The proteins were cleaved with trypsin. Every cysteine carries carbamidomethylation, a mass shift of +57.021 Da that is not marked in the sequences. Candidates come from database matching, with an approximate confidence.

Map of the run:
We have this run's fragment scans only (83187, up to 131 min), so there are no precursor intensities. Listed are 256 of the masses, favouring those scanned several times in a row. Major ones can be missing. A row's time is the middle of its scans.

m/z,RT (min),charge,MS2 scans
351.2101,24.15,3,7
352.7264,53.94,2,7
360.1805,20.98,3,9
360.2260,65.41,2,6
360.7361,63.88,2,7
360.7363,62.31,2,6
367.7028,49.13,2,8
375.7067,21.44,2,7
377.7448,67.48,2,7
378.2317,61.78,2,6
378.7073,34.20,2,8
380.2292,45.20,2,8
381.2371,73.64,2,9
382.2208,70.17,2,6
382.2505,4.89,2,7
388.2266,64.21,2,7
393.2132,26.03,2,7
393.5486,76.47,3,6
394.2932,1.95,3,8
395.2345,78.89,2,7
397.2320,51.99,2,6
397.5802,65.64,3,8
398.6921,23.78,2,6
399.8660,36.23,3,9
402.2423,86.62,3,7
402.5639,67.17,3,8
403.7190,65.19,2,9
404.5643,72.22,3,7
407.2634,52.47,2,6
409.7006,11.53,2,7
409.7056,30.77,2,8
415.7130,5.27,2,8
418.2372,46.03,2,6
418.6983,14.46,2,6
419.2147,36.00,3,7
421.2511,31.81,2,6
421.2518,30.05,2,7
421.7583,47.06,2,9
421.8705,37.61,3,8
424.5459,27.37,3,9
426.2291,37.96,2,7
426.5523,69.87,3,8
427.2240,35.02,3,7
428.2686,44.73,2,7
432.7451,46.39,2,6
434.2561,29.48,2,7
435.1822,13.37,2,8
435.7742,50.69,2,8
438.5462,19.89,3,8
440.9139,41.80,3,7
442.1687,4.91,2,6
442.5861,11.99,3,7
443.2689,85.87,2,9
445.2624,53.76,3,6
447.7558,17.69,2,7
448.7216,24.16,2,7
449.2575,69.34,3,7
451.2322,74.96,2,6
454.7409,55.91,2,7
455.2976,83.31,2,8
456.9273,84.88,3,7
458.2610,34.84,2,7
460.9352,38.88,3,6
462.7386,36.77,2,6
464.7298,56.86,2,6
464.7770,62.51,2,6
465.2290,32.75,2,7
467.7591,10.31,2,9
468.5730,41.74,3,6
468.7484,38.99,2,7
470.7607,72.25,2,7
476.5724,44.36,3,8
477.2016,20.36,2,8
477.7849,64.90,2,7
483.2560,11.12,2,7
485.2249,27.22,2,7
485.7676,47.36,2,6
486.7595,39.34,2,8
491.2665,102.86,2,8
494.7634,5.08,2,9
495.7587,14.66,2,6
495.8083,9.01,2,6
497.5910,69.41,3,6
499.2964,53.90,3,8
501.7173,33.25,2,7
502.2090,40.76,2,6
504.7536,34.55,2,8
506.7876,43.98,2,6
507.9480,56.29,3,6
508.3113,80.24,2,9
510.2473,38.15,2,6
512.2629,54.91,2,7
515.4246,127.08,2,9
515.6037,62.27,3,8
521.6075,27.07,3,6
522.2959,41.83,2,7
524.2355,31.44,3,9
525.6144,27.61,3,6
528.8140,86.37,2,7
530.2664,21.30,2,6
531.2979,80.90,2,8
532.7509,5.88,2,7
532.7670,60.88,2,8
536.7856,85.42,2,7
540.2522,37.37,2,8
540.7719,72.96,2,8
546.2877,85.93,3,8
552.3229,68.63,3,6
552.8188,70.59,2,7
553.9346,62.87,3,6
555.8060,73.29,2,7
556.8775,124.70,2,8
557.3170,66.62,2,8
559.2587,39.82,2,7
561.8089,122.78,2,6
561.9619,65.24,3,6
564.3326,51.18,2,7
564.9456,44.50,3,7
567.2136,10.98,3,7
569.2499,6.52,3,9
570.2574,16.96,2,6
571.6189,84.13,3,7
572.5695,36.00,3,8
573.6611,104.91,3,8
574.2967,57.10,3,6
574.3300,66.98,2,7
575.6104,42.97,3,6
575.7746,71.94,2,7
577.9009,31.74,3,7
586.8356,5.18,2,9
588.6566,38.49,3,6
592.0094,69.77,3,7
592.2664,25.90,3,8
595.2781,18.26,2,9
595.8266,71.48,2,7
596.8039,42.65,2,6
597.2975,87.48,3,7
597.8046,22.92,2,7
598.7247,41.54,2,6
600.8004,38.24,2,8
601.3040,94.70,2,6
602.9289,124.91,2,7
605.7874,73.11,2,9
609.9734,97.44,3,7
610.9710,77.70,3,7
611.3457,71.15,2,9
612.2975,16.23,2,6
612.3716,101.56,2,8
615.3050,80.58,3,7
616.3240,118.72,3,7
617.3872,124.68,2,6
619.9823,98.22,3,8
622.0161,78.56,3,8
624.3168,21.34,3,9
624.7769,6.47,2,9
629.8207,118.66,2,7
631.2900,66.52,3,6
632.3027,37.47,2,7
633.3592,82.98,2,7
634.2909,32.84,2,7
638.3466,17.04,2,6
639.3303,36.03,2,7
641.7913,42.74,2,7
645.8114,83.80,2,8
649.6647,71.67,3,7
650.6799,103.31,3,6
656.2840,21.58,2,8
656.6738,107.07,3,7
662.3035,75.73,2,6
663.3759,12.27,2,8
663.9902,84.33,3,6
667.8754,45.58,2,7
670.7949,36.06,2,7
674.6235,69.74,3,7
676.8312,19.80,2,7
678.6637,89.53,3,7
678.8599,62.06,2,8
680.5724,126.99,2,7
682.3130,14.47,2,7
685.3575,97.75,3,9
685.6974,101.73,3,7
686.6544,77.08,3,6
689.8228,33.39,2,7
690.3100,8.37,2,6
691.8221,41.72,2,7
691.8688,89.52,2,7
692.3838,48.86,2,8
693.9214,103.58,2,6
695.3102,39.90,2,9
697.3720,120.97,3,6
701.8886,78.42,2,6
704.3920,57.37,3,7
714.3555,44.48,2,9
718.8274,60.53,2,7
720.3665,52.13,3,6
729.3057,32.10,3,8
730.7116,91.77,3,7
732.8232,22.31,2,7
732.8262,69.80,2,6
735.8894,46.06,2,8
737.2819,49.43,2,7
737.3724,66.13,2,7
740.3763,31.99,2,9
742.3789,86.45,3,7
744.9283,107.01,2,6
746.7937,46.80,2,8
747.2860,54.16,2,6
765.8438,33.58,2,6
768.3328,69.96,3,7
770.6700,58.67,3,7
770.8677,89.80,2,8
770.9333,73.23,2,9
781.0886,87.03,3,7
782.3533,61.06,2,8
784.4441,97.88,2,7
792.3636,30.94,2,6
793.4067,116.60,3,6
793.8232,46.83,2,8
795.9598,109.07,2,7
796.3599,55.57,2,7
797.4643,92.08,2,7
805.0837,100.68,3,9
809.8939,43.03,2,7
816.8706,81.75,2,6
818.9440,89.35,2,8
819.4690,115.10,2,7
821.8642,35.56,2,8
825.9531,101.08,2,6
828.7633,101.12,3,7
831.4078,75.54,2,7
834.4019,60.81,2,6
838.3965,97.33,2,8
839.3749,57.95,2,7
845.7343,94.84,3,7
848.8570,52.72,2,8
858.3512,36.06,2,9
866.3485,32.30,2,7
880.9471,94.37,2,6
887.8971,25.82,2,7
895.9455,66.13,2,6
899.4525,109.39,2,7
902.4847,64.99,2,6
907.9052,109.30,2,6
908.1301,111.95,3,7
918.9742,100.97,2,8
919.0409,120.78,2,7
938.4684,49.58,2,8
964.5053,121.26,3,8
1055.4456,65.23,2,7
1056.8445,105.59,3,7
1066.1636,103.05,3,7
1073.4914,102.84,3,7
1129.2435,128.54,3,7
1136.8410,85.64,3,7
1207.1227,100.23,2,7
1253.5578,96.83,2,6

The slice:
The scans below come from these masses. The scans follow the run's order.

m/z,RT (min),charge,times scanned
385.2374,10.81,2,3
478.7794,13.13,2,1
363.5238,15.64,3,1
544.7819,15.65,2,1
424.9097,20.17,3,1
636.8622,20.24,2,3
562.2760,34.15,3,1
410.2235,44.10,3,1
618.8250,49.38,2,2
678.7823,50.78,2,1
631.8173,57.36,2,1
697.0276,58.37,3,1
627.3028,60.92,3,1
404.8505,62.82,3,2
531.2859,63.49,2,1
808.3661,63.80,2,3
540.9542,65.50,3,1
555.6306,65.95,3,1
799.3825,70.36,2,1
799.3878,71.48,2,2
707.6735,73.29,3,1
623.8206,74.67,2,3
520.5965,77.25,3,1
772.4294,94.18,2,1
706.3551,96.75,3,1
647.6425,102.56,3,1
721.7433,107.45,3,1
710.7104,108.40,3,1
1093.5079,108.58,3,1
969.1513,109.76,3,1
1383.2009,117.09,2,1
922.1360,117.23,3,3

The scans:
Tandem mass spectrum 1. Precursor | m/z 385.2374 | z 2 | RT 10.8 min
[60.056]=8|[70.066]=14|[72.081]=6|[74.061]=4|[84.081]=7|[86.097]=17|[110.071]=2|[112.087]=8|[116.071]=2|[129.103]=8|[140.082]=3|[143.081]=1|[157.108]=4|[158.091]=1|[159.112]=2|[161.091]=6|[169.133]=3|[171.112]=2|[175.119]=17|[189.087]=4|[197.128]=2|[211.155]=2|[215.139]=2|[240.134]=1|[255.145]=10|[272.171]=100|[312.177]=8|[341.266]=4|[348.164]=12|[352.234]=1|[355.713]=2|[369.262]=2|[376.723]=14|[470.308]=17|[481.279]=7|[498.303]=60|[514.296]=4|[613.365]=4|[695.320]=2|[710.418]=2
Annotation: nothing assigned
First choice: not identified

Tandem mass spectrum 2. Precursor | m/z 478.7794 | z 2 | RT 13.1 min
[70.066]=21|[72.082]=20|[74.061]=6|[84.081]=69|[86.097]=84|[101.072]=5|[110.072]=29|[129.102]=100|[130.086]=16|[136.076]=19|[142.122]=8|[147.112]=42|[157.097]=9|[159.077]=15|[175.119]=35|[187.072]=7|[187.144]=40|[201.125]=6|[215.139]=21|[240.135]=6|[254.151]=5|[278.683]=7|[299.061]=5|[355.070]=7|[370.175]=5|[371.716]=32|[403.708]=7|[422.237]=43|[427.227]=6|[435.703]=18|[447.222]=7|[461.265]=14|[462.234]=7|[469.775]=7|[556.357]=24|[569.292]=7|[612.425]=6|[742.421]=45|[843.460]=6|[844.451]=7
Annotation:
- 175.119: y1
- 556.357: y5
- 278.683: y5++
- 742.421: y7
- 371.716: y7++
- 843.460: y8
- 422.237: y8++
- 215.139: b2
- 254.151: b3-H2O
- 187.144: a2
- 469.775: prec-H2O++
- 159.077: internal-TG
- 187.072: internal-GE
- 70.066: P immonium
- 72.082: V immonium
- 74.061: T immonium
- 84.081: K-NH3 immonium
- 86.097: L/I immonium
First choice: LTGEGPVKR, probability 60%

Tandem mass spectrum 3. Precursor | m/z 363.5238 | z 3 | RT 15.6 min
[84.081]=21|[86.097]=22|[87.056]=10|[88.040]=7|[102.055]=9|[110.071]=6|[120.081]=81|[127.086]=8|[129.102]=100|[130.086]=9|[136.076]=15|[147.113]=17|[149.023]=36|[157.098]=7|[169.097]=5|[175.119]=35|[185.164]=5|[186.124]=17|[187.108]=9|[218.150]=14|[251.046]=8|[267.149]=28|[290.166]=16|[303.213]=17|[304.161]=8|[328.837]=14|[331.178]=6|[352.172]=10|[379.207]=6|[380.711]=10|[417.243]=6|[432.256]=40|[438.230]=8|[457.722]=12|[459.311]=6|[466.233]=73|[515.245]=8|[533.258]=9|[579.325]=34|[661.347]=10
Annotation:
- 147.113: y1
- 218.150: y2
- 533.258: y5
- 661.347: y6
- 331.178: y6++
- 380.711: y7++
- 438.230: y8++
- 129.102: y1-H2O
- 130.086: y1-NH3
- 515.245: y5-H2O
- 87.056: a1
- 186.124: a2
- 84.081: K-NH3 immonium
- 88.040: D immonium
- 102.055: E immonium
First choice: NVDVKDAEAK, probability 99%

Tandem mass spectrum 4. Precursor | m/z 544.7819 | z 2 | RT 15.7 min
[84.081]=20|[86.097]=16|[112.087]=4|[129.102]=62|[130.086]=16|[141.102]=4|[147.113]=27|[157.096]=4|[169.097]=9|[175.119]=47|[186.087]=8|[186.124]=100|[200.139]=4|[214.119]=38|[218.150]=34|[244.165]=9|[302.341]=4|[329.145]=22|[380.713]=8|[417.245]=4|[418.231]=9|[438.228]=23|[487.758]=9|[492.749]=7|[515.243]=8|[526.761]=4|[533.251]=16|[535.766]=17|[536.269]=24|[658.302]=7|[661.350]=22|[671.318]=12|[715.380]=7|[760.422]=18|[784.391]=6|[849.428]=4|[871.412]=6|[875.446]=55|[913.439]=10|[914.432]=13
Same neutral mass as scan 3, at another charge and at about the same time. Recurring here: that scan's y1, y2, y5, y6, y7++ and y8++.
Annotation:
- 147.113: y1
- 218.150: y2
- 418.231: y4
- 533.251: y5
- 661.350: y6
- 760.422: y7
- 380.713: y7++
- 875.446: y8
- 438.228: y8++
- 487.758: y9++
- 214.119: b2
- 329.145: b3
- 871.412: b8
- 129.102: y1-H2O
- 130.086: y1-NH3
- 200.139: y2-H2O
- 515.243: y5-H2O
- 186.124: a2
- 536.269: prec-NH3++
- 84.081: K-NH3 immonium
First choice: NVDVKDAEAK, probability 99%

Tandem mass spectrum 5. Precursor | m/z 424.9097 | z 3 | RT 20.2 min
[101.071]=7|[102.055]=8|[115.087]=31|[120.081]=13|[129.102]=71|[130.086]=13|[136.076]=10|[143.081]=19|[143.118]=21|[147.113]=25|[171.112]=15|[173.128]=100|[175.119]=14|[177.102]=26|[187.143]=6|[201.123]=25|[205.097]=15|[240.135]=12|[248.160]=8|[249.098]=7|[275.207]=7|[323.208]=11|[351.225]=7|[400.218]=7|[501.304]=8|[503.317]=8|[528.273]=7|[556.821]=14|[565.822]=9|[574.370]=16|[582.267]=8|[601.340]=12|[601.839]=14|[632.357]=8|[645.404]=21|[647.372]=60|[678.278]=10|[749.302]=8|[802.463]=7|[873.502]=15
Annotation:
- 147.113: y1
- 275.207: y2
- 503.317: y4
- 632.357: y5
- 802.463: y7
- 873.502: y8
- 501.304: y9++
- 565.822: y10++
- 601.340: y11++
- 143.081: b2
- 400.218: b4
- 528.273: b6
- 129.102: y1-H2O
- 130.086: y1-NH3
- 556.821: y10-H2O++
- 115.087: a2
- 102.055: E immonium
- 601.839: y11++ isotope
First choice: AAEKAGLEDLKK, probability 99%

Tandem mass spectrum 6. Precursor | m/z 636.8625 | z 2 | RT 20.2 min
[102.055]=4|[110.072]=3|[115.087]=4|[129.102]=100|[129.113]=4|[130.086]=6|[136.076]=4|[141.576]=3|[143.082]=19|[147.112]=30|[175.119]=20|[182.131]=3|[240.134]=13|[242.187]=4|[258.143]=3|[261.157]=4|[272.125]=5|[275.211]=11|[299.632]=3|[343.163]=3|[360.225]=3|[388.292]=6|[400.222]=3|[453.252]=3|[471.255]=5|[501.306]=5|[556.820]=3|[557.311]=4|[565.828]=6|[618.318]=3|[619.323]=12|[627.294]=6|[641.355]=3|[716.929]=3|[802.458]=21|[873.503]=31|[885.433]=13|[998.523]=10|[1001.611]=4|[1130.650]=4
The same neutral mass as scan 5, at another charge and at about the same time. Recurring here: that scan's b2, b4, y1, y2, y7, y8, y9++ and y10++.
Annotation:
- 147.112: y1
- 275.211: y2
- 388.292: y3
- 802.458: y7
- 873.503: y8
- 1001.611: y9
- 501.306: y9++
- 1130.650: y10
- 565.828: y10++
- 143.082: b2
- 272.125: b3
- 400.222: b4
- 471.255: b5
- 641.355: b7
- 885.433: b9
- 998.523: b10
- 129.102: y1-H2O
- 130.086: y1-NH3
- 556.820: y10-H2O++
- 557.311: y10-NH3++
- 453.252: b5-H2O
- 115.087: a2
- 240.134: internal-EK-H2O
- 242.187: internal-LK
- 258.143: internal-EK
- 102.055: E immonium
First choice: AAEKAGLEDLKK, probability 99%

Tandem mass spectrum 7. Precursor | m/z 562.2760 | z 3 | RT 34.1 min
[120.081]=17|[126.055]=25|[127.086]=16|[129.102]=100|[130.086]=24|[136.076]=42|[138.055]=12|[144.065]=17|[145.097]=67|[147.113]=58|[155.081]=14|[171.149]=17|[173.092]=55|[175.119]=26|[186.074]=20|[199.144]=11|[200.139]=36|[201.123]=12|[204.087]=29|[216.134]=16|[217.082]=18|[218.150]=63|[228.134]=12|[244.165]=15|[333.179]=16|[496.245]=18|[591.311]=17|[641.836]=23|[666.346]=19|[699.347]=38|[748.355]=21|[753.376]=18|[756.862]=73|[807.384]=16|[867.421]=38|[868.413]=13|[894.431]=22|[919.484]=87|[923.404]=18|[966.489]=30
Annotation:
- 147.113: y1
- 218.150: y2
- 333.179: y3
- 496.245: y4
- 666.346: y6
- 753.376: y7
- 867.421: y8
- 966.489: y9
- 591.311: y11++
- 641.836: y12++
- 699.347: y13++
- 756.862: y14++
- 807.384: y15++
- 173.092: b2
- 129.102: y1-H2O
- 130.086: y1-NH3
- 200.139: y2-H2O
- 201.123: y2-NH3
- 748.355: y14-NH3++
- 155.081: b2-H2O
- 145.097: a2
- 216.134: internal-SK
- 217.082: internal-TD
- 136.076: Y immonium
First choice: ATDDTSKVNSGLYDAK, probability 90%

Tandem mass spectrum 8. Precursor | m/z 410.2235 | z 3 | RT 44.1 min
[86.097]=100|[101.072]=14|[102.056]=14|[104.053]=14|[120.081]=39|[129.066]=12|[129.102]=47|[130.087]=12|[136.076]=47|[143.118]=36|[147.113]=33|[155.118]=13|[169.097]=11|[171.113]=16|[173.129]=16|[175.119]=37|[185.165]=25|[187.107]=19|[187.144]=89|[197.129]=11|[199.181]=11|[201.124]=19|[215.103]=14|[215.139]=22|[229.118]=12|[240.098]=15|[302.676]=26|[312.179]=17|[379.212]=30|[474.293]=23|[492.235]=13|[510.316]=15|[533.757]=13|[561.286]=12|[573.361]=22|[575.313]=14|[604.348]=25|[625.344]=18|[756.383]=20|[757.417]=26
Annotation:
- 175.119: y1
- 757.417: y6
- 379.212: y6++
- 86.097: L/I immonium
- 102.056: E immonium
First choice: SAVDVPKEIDR, probability 50%

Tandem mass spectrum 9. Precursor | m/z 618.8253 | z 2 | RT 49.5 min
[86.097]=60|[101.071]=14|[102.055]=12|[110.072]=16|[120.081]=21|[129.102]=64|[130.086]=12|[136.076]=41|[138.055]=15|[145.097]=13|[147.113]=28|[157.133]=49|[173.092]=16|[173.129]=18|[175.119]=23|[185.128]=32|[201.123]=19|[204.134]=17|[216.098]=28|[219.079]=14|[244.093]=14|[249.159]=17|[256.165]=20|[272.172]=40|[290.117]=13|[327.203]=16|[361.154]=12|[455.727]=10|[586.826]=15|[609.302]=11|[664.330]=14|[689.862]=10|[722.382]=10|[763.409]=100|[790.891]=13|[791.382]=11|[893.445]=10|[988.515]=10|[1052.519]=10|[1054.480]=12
Annotation:
- 175.119: y1
- 763.409: y7
- 455.727: y8++
- 1052.519: y10
- 185.128: b2
- 256.165: b3
- 327.203: b4
- 988.515: y10-CH4SO
- 157.133: a2
- 586.826: prec-CH4SO++
- 216.098: internal-AGS
- 219.079: internal-AM[Oxidation]
- 290.117: internal-AAM[Oxidation]
- 86.097: L/I immonium
- 136.076: Y immonium
First choice: AIAAM[Oxidation]PIAGSYR, probability 90%

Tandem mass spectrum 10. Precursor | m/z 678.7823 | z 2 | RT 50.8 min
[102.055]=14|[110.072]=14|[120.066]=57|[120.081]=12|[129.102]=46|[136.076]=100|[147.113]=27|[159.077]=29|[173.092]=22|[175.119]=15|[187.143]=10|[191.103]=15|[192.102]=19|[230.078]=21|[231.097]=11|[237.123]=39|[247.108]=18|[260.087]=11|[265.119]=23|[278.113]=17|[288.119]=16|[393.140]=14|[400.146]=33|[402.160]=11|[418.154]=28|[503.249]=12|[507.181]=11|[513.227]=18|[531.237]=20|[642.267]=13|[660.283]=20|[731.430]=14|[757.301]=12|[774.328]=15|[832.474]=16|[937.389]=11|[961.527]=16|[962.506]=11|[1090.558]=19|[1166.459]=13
Annotation:
- 120.066: y1
- 191.103: y2
- 159.077: b2
- 418.154: b5
- 531.237: b6
- 660.283: b7
- 774.328: b8
- 937.389: b9
- 1166.459: b11
- 102.055: y1-H2O
- 173.092: y2-H2O
- 288.119: y3-H2O
- 402.160: y4-H2O
- 400.146: b5-H2O
- 513.227: b6-H2O
- 642.267: b7-H2O
- 757.301: b8-NH3
- 503.249: a6
- 230.078: internal-ND
- 260.087: internal-SGD
- 278.113: internal-NY
- 393.140: internal-YND
- 507.181: internal-NYND
- 136.076: Y immonium
First choice: TGSGDIENYNDAT, probability 99%

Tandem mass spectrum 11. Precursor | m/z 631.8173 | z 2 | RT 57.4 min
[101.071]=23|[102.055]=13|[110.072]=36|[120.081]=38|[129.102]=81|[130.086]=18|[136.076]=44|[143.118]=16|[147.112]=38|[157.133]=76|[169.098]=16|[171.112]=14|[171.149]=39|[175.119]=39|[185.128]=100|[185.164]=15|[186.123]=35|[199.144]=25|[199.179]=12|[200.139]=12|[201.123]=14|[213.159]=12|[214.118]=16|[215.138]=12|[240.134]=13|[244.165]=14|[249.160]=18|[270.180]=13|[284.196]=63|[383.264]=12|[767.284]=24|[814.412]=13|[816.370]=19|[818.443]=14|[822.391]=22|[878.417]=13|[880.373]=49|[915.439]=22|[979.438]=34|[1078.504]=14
Annotation:
- 147.112: y1
- 767.284: y6
- 880.373: y7
- 979.438: y8
- 1078.504: y9
- 185.128: b2
- 284.196: b3
- 383.264: b4
- 129.102: y1-H2O
- 130.086: y1-NH3
- 816.370: y7-CH4SO
- 915.439: y8-CH4SO
- 157.133: a2
- 102.055: E immonium
First choice: ALVVLNDM[Oxidation]DEK, probability 99%

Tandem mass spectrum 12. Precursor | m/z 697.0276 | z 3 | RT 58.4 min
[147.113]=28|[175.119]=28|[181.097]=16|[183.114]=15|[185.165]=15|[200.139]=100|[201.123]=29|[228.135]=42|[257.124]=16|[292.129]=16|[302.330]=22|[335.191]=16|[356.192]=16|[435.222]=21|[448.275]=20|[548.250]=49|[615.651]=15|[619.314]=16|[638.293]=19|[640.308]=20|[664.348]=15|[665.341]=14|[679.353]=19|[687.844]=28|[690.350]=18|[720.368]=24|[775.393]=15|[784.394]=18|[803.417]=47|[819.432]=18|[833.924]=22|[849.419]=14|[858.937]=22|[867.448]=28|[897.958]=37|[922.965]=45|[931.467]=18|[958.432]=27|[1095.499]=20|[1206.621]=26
Annotation:
- 147.113: y1
- 335.191: y3
- 448.275: y4
- 664.348: y6
- 1206.621: y11
- 803.417: y16++
- 867.448: y17++
- 931.467: y18++
- 228.135: b2
- 356.192: b3
- 784.394: b8
- 858.937: y17-NH3++
- 922.965: y18-NH3++
- 679.353: b7-H2O
- 200.139: a2
- 183.114: internal-VT-H2O
- 201.123: internal-VT
- 257.124: internal-QQ
First choice: NIQQGGVSVADEKVTDISTK, probability 90%

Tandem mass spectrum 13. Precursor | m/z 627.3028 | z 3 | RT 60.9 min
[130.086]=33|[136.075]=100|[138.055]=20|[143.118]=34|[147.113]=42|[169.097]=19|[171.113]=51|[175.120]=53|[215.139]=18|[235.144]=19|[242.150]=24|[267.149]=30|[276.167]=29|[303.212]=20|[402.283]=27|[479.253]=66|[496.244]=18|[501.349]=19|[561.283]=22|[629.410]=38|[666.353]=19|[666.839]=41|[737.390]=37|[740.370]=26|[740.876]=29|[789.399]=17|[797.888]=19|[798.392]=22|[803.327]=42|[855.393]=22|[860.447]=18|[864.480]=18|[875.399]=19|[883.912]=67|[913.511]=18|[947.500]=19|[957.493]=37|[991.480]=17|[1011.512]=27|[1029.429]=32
Annotation:
- 175.120: y1
- 303.212: y2
- 402.283: y3
- 501.349: y4
- 629.410: y5
- 666.839: y11++
- 740.370: y12++
- 797.888: y13++
- 855.393: y14++
- 883.912: y15++
- 171.113: b2
- 875.399: y15-NH3++
- 143.118: a2
- 740.876: y12++ isotope
- 798.392: y13++ isotope
First choice: IGDDFSNDCNIQVVKR, probability 99%

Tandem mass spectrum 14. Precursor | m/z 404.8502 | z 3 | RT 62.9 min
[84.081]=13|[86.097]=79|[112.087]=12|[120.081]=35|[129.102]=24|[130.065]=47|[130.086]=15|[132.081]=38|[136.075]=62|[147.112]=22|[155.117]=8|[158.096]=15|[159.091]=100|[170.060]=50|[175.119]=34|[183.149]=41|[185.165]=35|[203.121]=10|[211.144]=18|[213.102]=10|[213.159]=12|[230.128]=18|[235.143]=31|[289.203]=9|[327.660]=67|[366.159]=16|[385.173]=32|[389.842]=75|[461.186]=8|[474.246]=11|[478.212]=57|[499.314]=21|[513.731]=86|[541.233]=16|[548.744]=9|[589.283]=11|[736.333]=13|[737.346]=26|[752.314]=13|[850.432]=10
Annotation:
- 175.119: y1
- 327.660: y4++
- 385.173: y5++
- 478.212: y6++
- 513.731: y7++
- 752.314: y5-NH3
- 230.128: a2
- 112.087: R-NH3 immonium
- 136.075: Y immonium
- 159.091: W immonium
First choice: WAWDCYRR, probability 99%

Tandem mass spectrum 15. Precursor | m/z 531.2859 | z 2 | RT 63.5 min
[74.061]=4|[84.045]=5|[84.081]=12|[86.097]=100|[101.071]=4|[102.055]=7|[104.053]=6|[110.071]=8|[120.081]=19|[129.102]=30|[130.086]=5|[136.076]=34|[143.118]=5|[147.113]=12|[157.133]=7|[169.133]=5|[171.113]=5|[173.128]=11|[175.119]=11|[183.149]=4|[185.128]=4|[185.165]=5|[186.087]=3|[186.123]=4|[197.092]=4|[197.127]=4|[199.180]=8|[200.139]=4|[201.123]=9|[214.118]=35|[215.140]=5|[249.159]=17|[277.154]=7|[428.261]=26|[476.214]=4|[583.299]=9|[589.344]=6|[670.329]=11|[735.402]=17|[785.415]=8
Annotation:
- 175.119: y1
- 428.261: y4
- 785.415: y7
- 277.154: b2
- 249.159: a2
- 84.045: E-H2O immonium
- 86.097: L/I immonium
- 102.055: E immonium
- 136.076: Y immonium
First choice: IYELDPGVR, probability 30%

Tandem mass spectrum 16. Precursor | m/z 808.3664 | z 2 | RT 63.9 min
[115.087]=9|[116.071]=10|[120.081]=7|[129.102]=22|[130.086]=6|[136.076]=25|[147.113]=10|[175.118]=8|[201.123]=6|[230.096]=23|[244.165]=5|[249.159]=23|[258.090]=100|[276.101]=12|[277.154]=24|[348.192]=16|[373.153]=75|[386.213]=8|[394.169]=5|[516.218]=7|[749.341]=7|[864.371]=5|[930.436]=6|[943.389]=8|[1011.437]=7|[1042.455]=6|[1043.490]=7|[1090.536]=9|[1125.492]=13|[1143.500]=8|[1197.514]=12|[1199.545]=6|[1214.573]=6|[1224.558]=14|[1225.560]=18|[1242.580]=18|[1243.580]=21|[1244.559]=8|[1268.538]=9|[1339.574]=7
Annotation:
- 147.113: y1
- 244.165: y2
- 749.341: y7
- 864.371: y8
- 1011.437: y9
- 1197.514: y11
- 1268.538: y12
- 1339.574: y13
- 277.154: b2
- 348.192: b3
- 129.102: y1-H2O
- 130.086: y1-NH3
- 249.159: a2
- 120.081: F immonium
- 136.076: Y immonium
First choice: YLAAGEFDEGTM[Oxidation]APK, probability 99%

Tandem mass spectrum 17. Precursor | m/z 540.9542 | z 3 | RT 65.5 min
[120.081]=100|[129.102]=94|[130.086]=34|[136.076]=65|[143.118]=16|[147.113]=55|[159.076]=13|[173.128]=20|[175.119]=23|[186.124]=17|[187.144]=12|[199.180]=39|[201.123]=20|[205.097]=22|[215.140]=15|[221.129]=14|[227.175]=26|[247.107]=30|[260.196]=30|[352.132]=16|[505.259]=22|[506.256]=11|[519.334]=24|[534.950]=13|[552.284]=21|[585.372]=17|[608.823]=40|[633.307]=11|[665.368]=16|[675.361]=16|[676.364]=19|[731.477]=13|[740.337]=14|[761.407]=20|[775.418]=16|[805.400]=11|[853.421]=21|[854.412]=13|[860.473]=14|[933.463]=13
Annotation:
- 147.113: y1
- 260.196: y2
- 633.307: y5
- 761.407: y6
- 860.473: y7
- 552.284: y9++
- 608.823: y10++
- 665.368: y11++
- 129.102: y1-H2O
- 130.086: y1-NH3
- 534.950: prec-H2O+++
- 136.076: Y immonium
First choice: QYLLENVKEDEIK, probability 99%

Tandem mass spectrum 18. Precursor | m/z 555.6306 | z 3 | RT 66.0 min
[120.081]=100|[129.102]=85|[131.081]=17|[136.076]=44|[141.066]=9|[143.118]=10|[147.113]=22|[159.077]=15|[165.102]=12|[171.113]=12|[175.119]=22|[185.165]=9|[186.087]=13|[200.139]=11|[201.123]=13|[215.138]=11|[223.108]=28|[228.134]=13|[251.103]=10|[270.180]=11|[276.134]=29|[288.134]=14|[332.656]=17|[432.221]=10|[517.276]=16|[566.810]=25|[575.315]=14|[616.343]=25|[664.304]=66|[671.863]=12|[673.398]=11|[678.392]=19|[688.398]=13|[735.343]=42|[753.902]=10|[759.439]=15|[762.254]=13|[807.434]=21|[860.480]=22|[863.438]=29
Annotation:
- 175.119: y1
- 664.304: y6
- 332.656: y6++
- 735.343: y7
- 863.438: y8
- 432.221: y8++
- 517.276: y10++
- 566.810: y11++
- 616.343: y12++
- 753.902: y14++
- 159.077: b2
- 671.863: y13-NH3++
- 141.066: b2-H2O
- 288.134: b3-H2O
- 131.081: a2
- 143.118: internal-VA-CO
- 171.113: internal-VA
- 200.139: internal-KA
- 228.134: internal-QV
- 270.180: internal-VVA
- 276.134: internal-FQ
- 120.081: F immonium
- 136.076: Y immonium
First choice: GTFQVVAVKAPGYGDR, probability 99%

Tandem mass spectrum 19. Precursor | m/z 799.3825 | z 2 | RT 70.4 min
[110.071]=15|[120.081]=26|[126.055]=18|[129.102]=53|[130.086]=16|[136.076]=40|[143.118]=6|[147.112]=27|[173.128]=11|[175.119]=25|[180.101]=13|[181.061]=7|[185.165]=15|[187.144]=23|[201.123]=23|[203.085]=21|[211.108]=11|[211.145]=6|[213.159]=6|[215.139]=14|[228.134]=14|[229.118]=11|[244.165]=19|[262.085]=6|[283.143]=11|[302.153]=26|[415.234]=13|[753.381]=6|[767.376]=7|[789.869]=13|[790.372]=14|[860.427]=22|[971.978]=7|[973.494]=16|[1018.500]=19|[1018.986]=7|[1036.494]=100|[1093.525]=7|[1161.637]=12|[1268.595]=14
Annotation:
- 147.112: y1
- 753.381: y7
- 1036.494: y10
- 203.085: b2
- 302.153: b3
- 415.234: b4
- 129.102: y1-H2O
- 130.086: y1-NH3
- 790.372: prec-H2O++
- 136.076: Y immonium
First choice: AMVLM[Oxidation]PGEGYEGVTK, probability 90%

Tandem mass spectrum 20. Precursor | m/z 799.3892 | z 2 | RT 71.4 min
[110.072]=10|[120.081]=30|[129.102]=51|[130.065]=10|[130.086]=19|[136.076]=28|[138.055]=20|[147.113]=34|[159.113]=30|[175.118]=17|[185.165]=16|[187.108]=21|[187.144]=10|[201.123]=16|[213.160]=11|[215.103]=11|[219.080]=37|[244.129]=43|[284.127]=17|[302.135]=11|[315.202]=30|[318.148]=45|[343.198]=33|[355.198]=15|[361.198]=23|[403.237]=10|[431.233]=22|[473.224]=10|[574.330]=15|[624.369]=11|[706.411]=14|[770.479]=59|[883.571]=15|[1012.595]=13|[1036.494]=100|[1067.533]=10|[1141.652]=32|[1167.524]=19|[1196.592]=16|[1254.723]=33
Annotation:
- 147.113: y1
- 1036.494: y10
- 219.080: b2
- 318.148: b3
- 431.233: b4
- 129.102: y1-H2O
- 130.086: y1-NH3
- 403.237: a4
- 284.127: internal-PGE
- 136.076: Y immonium
First choice: AM[Oxidation]VLMPGEGYEGVTK, probability 90%

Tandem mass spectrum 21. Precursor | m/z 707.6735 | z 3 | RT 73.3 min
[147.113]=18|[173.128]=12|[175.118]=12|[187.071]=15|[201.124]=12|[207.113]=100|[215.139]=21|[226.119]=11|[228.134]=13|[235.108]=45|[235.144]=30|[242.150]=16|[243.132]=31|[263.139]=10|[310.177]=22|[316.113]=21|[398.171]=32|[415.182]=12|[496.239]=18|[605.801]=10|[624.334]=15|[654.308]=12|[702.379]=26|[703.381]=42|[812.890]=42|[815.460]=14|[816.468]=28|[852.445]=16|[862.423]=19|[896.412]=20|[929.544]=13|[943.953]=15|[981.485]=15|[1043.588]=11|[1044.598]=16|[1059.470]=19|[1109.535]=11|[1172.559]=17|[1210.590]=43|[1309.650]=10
Annotation:
- 147.113: y1
- 310.177: y2
- 496.239: y4
- 624.334: y5
- 852.445: y7
- 981.485: y8
- 1109.535: y9
- 1210.590: y10
- 605.801: y10++
- 1309.650: y11
- 812.890: y14++
- 862.423: y15++
- 943.953: y16++
- 235.108: b2
- 398.171: b3
- 207.113: a2
- 173.128: internal-VT-CO
- 187.071: internal-GE
- 201.124: internal-VT
- 235.144: internal-YV-CO
- 263.139: internal-YV
- 316.113: internal-GEE
- 415.182: internal-VGEE
First choice: SFYVGEEVTQEDIKGEYK, probability 99%

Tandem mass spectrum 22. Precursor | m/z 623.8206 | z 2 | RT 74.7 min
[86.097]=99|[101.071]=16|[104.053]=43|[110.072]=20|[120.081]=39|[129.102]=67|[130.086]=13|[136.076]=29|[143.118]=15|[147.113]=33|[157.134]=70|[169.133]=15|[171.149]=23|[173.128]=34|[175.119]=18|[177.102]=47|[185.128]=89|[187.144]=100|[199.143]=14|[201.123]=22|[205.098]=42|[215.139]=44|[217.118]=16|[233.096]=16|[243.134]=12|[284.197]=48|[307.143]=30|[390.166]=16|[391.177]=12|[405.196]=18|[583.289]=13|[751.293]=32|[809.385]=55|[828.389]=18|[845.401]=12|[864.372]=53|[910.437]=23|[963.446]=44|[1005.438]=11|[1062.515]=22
Against scan 11, the neutral mass is about 15.99 Da lighter. Recurring here: that scan's b2, b3 and y1. Moved by the same mass: scan 11's y6 to 751.293, y7 to 864.372, y8 to 963.446, y9 to 1062.515.
Annotation:
- 147.113: y1
- 751.293: y6
- 864.372: y7
- 963.446: y8
- 1062.515: y9
- 185.128: b2
- 284.197: b3
- 129.102: y1-H2O
- 130.086: y1-NH3
- 157.134: a2
- 171.149: internal-VV-CO
- 199.143: internal-VV
- 86.097: L/I immonium
- 104.053: M immonium
First choice: ALVVLNDMDEK, probability 99%

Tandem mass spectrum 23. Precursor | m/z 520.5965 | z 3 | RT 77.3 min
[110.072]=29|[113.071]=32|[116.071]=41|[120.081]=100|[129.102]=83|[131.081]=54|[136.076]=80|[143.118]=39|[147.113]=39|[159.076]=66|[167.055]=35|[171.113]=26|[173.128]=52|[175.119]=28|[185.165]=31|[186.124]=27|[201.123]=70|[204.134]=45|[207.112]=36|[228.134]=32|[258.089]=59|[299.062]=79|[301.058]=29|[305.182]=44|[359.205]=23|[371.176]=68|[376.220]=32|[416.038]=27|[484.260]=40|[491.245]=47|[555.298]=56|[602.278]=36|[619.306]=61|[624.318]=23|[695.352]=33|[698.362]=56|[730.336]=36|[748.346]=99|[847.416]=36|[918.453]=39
Annotation:
- 147.113: y1
- 204.134: y2
- 305.182: y3
- 376.220: y4
- 491.245: y5
- 619.306: y6
- 748.346: y7
- 847.416: y8
- 918.453: y9
- 159.076: b2
- 129.102: y1-H2O
- 186.124: y2-H2O
- 602.278: y6-NH3
- 730.336: y7-H2O
- 624.318: b6-H2O
- 695.352: b7-H2O
- 131.081: a2
- 228.134: a3
- 371.176: internal-PCL
- 484.260: internal-PCLI
- 555.298: internal-PCLIA
First choice: GTPCLIAVEQDATGK, probability 99%

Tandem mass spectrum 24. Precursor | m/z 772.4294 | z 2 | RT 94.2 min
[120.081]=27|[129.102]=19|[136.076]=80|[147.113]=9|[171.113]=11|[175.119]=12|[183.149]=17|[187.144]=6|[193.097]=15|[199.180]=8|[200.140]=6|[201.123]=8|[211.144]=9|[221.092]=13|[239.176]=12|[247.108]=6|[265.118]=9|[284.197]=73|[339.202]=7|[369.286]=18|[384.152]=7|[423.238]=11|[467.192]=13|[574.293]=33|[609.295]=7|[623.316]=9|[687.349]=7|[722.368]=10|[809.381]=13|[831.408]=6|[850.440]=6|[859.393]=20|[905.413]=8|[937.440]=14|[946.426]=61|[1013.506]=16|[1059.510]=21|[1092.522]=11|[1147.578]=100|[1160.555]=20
Annotation:
- 147.113: y1
- 809.381: y8
- 937.440: y9
- 1147.578: y11
- 574.293: y11++
- 171.113: b2
- 284.197: b3
- 129.102: y1-H2O
- 200.140: y2-H2O
- 201.123: y2-NH3
- 339.202: internal-PLQ
First choice: LGLIPLQSCSSLGAK, probability 90%

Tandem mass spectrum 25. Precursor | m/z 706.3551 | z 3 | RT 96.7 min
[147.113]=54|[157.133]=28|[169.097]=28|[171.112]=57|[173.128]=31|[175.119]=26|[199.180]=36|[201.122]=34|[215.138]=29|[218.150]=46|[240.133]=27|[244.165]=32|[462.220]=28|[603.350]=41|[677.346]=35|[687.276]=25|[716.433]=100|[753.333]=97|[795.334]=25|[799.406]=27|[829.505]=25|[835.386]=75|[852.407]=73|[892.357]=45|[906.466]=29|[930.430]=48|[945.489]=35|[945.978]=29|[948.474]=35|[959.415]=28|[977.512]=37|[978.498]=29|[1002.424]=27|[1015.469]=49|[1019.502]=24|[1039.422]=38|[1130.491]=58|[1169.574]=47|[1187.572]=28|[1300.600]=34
Annotation:
- 147.113: y1
- 218.150: y2
- 462.220: y4
- 835.386: y7
- 948.474: y8
- 1019.502: y9
- 171.112: b2
- 799.406: b7
- 1169.574: b11
- 201.122: y2-NH3
- 244.165: a3
- 240.133: internal-PAA
First choice: VATYVHQMPAAIEMIEDAK, probability 90%
Looks chimeric with: IGLDYVSCSPFR (2+), giving y1 175.119, y6 753.333, y7 852.407, y8 1015.469, y9 1130.491, y11 1300.600

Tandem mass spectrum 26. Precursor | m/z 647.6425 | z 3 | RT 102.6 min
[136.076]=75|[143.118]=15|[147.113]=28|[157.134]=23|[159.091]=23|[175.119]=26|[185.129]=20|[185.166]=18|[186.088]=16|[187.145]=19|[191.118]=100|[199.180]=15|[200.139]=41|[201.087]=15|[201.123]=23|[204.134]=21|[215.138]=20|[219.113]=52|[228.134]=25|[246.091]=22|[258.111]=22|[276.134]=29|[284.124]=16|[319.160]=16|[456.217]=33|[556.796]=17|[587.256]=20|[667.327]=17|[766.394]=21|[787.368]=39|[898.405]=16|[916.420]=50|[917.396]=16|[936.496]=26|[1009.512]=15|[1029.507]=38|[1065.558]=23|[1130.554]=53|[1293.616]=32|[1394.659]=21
Annotation: nothing assigned
First choice: unknown

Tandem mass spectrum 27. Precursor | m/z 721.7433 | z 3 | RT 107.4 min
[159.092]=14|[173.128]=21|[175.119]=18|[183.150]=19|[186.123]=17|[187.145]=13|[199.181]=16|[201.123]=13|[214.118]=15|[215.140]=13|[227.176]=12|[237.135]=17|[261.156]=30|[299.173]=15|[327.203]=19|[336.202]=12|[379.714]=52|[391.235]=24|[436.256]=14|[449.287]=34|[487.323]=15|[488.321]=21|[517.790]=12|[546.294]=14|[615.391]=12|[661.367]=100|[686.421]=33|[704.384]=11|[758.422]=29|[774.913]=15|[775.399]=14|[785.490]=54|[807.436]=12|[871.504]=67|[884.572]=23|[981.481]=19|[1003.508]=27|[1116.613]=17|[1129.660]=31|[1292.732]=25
Annotation:
- 261.156: y2
- 487.323: y4
- 615.391: y5
- 686.421: y6
- 785.490: y7
- 1129.660: y11
- 1292.732: y12
- 237.135: b2
- 336.202: b3
- 449.287: b4
- 661.367: b6
- 758.422: b7
- 379.714: b7++
- 871.504: b8
- 436.256: b8++
- 517.790: b9++
- 546.294: b10++
- 173.128: internal-TV-CO
- 199.181: internal-LI-CO
- 201.123: internal-TV
- 227.176: internal-LI
- 299.173: internal-VAQ
First choice: HVVLPDPIYGSTVVAQLINK, probability 99%

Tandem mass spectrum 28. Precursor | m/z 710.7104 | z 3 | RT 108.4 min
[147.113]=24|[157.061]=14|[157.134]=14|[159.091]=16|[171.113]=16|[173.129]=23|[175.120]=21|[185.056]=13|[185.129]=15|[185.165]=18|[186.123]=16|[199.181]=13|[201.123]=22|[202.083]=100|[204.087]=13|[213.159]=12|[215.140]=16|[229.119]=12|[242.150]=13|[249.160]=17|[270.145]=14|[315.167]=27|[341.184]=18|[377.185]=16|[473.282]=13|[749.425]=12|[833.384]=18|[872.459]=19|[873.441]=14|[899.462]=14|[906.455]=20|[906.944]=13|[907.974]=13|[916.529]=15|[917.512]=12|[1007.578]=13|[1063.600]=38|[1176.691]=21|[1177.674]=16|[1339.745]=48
Annotation:
- 147.113: y1
- 916.529: y7
- 1063.600: y8
- 1176.691: y9
- 1339.745: y10
- 872.459: y14++
- 907.974: y15++
- 202.083: b2
- 315.167: b3
- 899.462: y15-NH3++
- 185.056: b2-NH3
- 157.134: internal-LA-CO
- 171.113: internal-GI
- 185.129: internal-LA
- 201.123: internal-DI-CO
- 229.119: internal-DI
- 159.091: W immonium
First choice: SNLASM[Oxidation]GIYIFNWDILKK selected as M+1, probability 90%

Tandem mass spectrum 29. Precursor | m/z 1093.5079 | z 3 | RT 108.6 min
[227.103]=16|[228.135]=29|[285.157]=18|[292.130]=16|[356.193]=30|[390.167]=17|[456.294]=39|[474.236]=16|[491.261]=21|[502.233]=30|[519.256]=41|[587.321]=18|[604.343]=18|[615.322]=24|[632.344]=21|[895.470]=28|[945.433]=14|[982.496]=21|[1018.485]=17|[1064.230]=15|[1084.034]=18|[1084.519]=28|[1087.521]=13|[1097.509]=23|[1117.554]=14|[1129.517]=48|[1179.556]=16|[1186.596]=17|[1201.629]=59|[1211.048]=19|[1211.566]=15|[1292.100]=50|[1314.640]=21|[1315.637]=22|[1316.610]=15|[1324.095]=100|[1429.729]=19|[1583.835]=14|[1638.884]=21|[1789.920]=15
Annotation:
- 456.294: y4
- 945.433: y16++
- 1129.517: y20++
- 1211.048: y21++
- 1324.095: y23++
- 228.135: b2
- 285.157: b3
- 356.193: b4
- 519.256: b5
- 632.344: b6
- 1292.100: y23-CH4SO++
- 502.233: b5-NH3
- 491.261: a5
- 604.343: a6
- 227.103: internal-PE
- 292.130: internal-GAY
- 390.167: internal-PEY
First choice: NIGAYIPEYPVGDADDCADM[Oxidation]IHEFLPIAR, probability 90%

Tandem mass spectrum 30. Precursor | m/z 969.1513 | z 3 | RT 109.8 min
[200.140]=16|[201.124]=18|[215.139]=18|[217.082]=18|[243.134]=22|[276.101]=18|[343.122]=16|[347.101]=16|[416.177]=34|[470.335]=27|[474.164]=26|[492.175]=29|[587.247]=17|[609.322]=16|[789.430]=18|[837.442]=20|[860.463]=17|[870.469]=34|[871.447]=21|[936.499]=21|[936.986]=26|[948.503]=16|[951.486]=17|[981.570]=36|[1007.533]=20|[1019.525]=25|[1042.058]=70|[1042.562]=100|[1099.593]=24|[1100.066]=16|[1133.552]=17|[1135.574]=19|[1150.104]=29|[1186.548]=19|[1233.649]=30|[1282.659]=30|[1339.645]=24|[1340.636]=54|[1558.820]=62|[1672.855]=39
Annotation:
- 1019.525: y9
- 1233.649: y11
- 1558.820: y14
- 1672.855: y15
- 936.986: y17++
- 1042.058: y19++
- 1150.104: y21++
- 217.082: b2
- 492.175: b5
- 343.122: b4-H2O
- 474.164: b5-H2O
- 587.247: b6-H2O
- 276.101: internal-SGM
- 1042.562: y19++ isotope
First choice: SESGMITDPLTVNPEVTLADLDKLCGK selected as M+2, probability 90%

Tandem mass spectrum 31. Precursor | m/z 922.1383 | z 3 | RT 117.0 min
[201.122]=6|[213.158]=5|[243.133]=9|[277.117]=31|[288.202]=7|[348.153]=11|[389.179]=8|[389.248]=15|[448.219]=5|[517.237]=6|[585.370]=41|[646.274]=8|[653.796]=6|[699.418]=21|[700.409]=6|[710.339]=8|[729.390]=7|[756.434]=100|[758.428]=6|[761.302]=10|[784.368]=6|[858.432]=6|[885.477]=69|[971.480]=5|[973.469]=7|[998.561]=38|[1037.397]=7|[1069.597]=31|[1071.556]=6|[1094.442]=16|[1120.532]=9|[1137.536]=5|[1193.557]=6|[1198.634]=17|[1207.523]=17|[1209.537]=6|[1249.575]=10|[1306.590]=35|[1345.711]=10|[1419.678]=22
Annotation:
- 288.202: y2
- 389.248: y3
- 585.370: y5
- 699.418: y6
- 756.434: y7
- 885.477: y8
- 998.561: y9
- 1069.597: y10
- 1198.634: y11
- 1345.711: y12
- 213.158: b2
- 729.390: b6
- 858.432: b7
- 973.469: b8
- 1120.532: b9
- 1249.575: b10
- 1306.590: b11
- 1419.678: b12
- 1137.536: y20-H2O++
- 201.122: internal-VT
- 243.133: internal-LE
- 277.117: internal-FE
- 348.153: internal-FEA
- 389.179: internal-PYQ
- 517.237: internal-PYQQ
First choice: VLPYQQEDFEGLFEALEGNPVTIR, probability 90%

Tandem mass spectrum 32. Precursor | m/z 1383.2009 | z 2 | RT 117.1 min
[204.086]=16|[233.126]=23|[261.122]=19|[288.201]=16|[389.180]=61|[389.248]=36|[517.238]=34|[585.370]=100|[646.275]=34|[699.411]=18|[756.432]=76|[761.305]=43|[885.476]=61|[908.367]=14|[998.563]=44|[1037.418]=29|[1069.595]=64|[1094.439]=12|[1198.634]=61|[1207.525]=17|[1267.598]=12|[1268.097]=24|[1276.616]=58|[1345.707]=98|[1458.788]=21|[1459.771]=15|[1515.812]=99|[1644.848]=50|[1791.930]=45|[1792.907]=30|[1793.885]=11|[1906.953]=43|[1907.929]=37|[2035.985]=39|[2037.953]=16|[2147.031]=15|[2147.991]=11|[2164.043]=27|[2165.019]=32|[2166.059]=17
Annotation:
- 288.201: y2
- 389.248: y3
- 585.370: y5
- 699.411: y6
- 756.432: y7
- 885.476: y8
- 998.563: y9
- 1069.595: y10
- 1198.634: y11
- 1345.707: y12
- 1458.788: y13
- 1515.812: y14
- 1644.848: y15
- 1791.930: y16
- 1906.953: y17
- 2035.985: y18
- 2164.043: y19
- 1276.616: y22++
- 2147.031: y19-NH3
- 1267.598: y22-H2O++
- 1268.097: y22-NH3++
- 233.126: internal-PY-CO
- 261.122: internal-PY
- 389.180: internal-PYQ
- 517.238: internal-PYQQ
- 761.305: internal-PYQQED
First choice: VLPYQQEDFEGLFEALEGNPVTIR selected as M+1, probability 99%

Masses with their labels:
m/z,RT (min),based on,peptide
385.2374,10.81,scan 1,no label
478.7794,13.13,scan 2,LTGEGPVKR (uncertain)
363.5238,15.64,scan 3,NVDVKDAEAK
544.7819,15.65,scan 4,NVDVKDAEAK
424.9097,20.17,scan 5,AAEKAGLEDLKK
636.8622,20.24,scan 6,AAEKAGLEDLKK
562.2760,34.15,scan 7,ATDDTSKVNSGLYDAK
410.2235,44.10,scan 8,SAVDVPKEIDR (only a guess)
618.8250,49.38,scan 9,AIAAM[Oxidation]PIAGSYR
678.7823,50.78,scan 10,TGSGDIENYNDAT
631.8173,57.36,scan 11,ALVVLNDM[Oxidation]DEK
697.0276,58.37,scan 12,NIQQGGVSVADEKVTDISTK
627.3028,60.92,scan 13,IGDDFSNDCNIQVVKR
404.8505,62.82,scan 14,WAWDCYRR
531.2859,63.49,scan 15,IYELDPGVR (only a guess)
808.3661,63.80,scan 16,YLAAGEFDEGTM[Oxidation]APK
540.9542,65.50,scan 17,QYLLENVKEDEIK
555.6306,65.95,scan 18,GTFQVVAVKAPGYGDR
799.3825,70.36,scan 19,AMVLM[Oxidation]PGEGYEGVTK
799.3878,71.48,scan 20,AM[Oxidation]VLMPGEGYEGVTK
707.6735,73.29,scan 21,SFYVGEEVTQEDIKGEYK
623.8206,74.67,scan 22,ALVVLNDMDEK
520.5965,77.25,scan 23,GTPCLIAVEQDATGK
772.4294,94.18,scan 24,LGLIPLQSCSSLGAK
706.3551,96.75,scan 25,VATYVHQMPAAIEMIEDAK
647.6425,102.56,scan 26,no label
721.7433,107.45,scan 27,HVVLPDPIYGSTVVAQLINK
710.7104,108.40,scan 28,SNLASM[Oxidation]GIYIFNWDILKK selected as M+1
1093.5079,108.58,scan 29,NIGAYIPEYPVGDADDCADM[Oxidation]IHEFLPIAR
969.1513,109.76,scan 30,SESGMITDPLTVNPEVTLADLDKLCGK selected as M+2
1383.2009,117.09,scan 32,VLPYQQEDFEGLFEALEGNPVTIR selected as M+1
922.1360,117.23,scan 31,VLPYQQEDFEGLFEALEGNPVTIR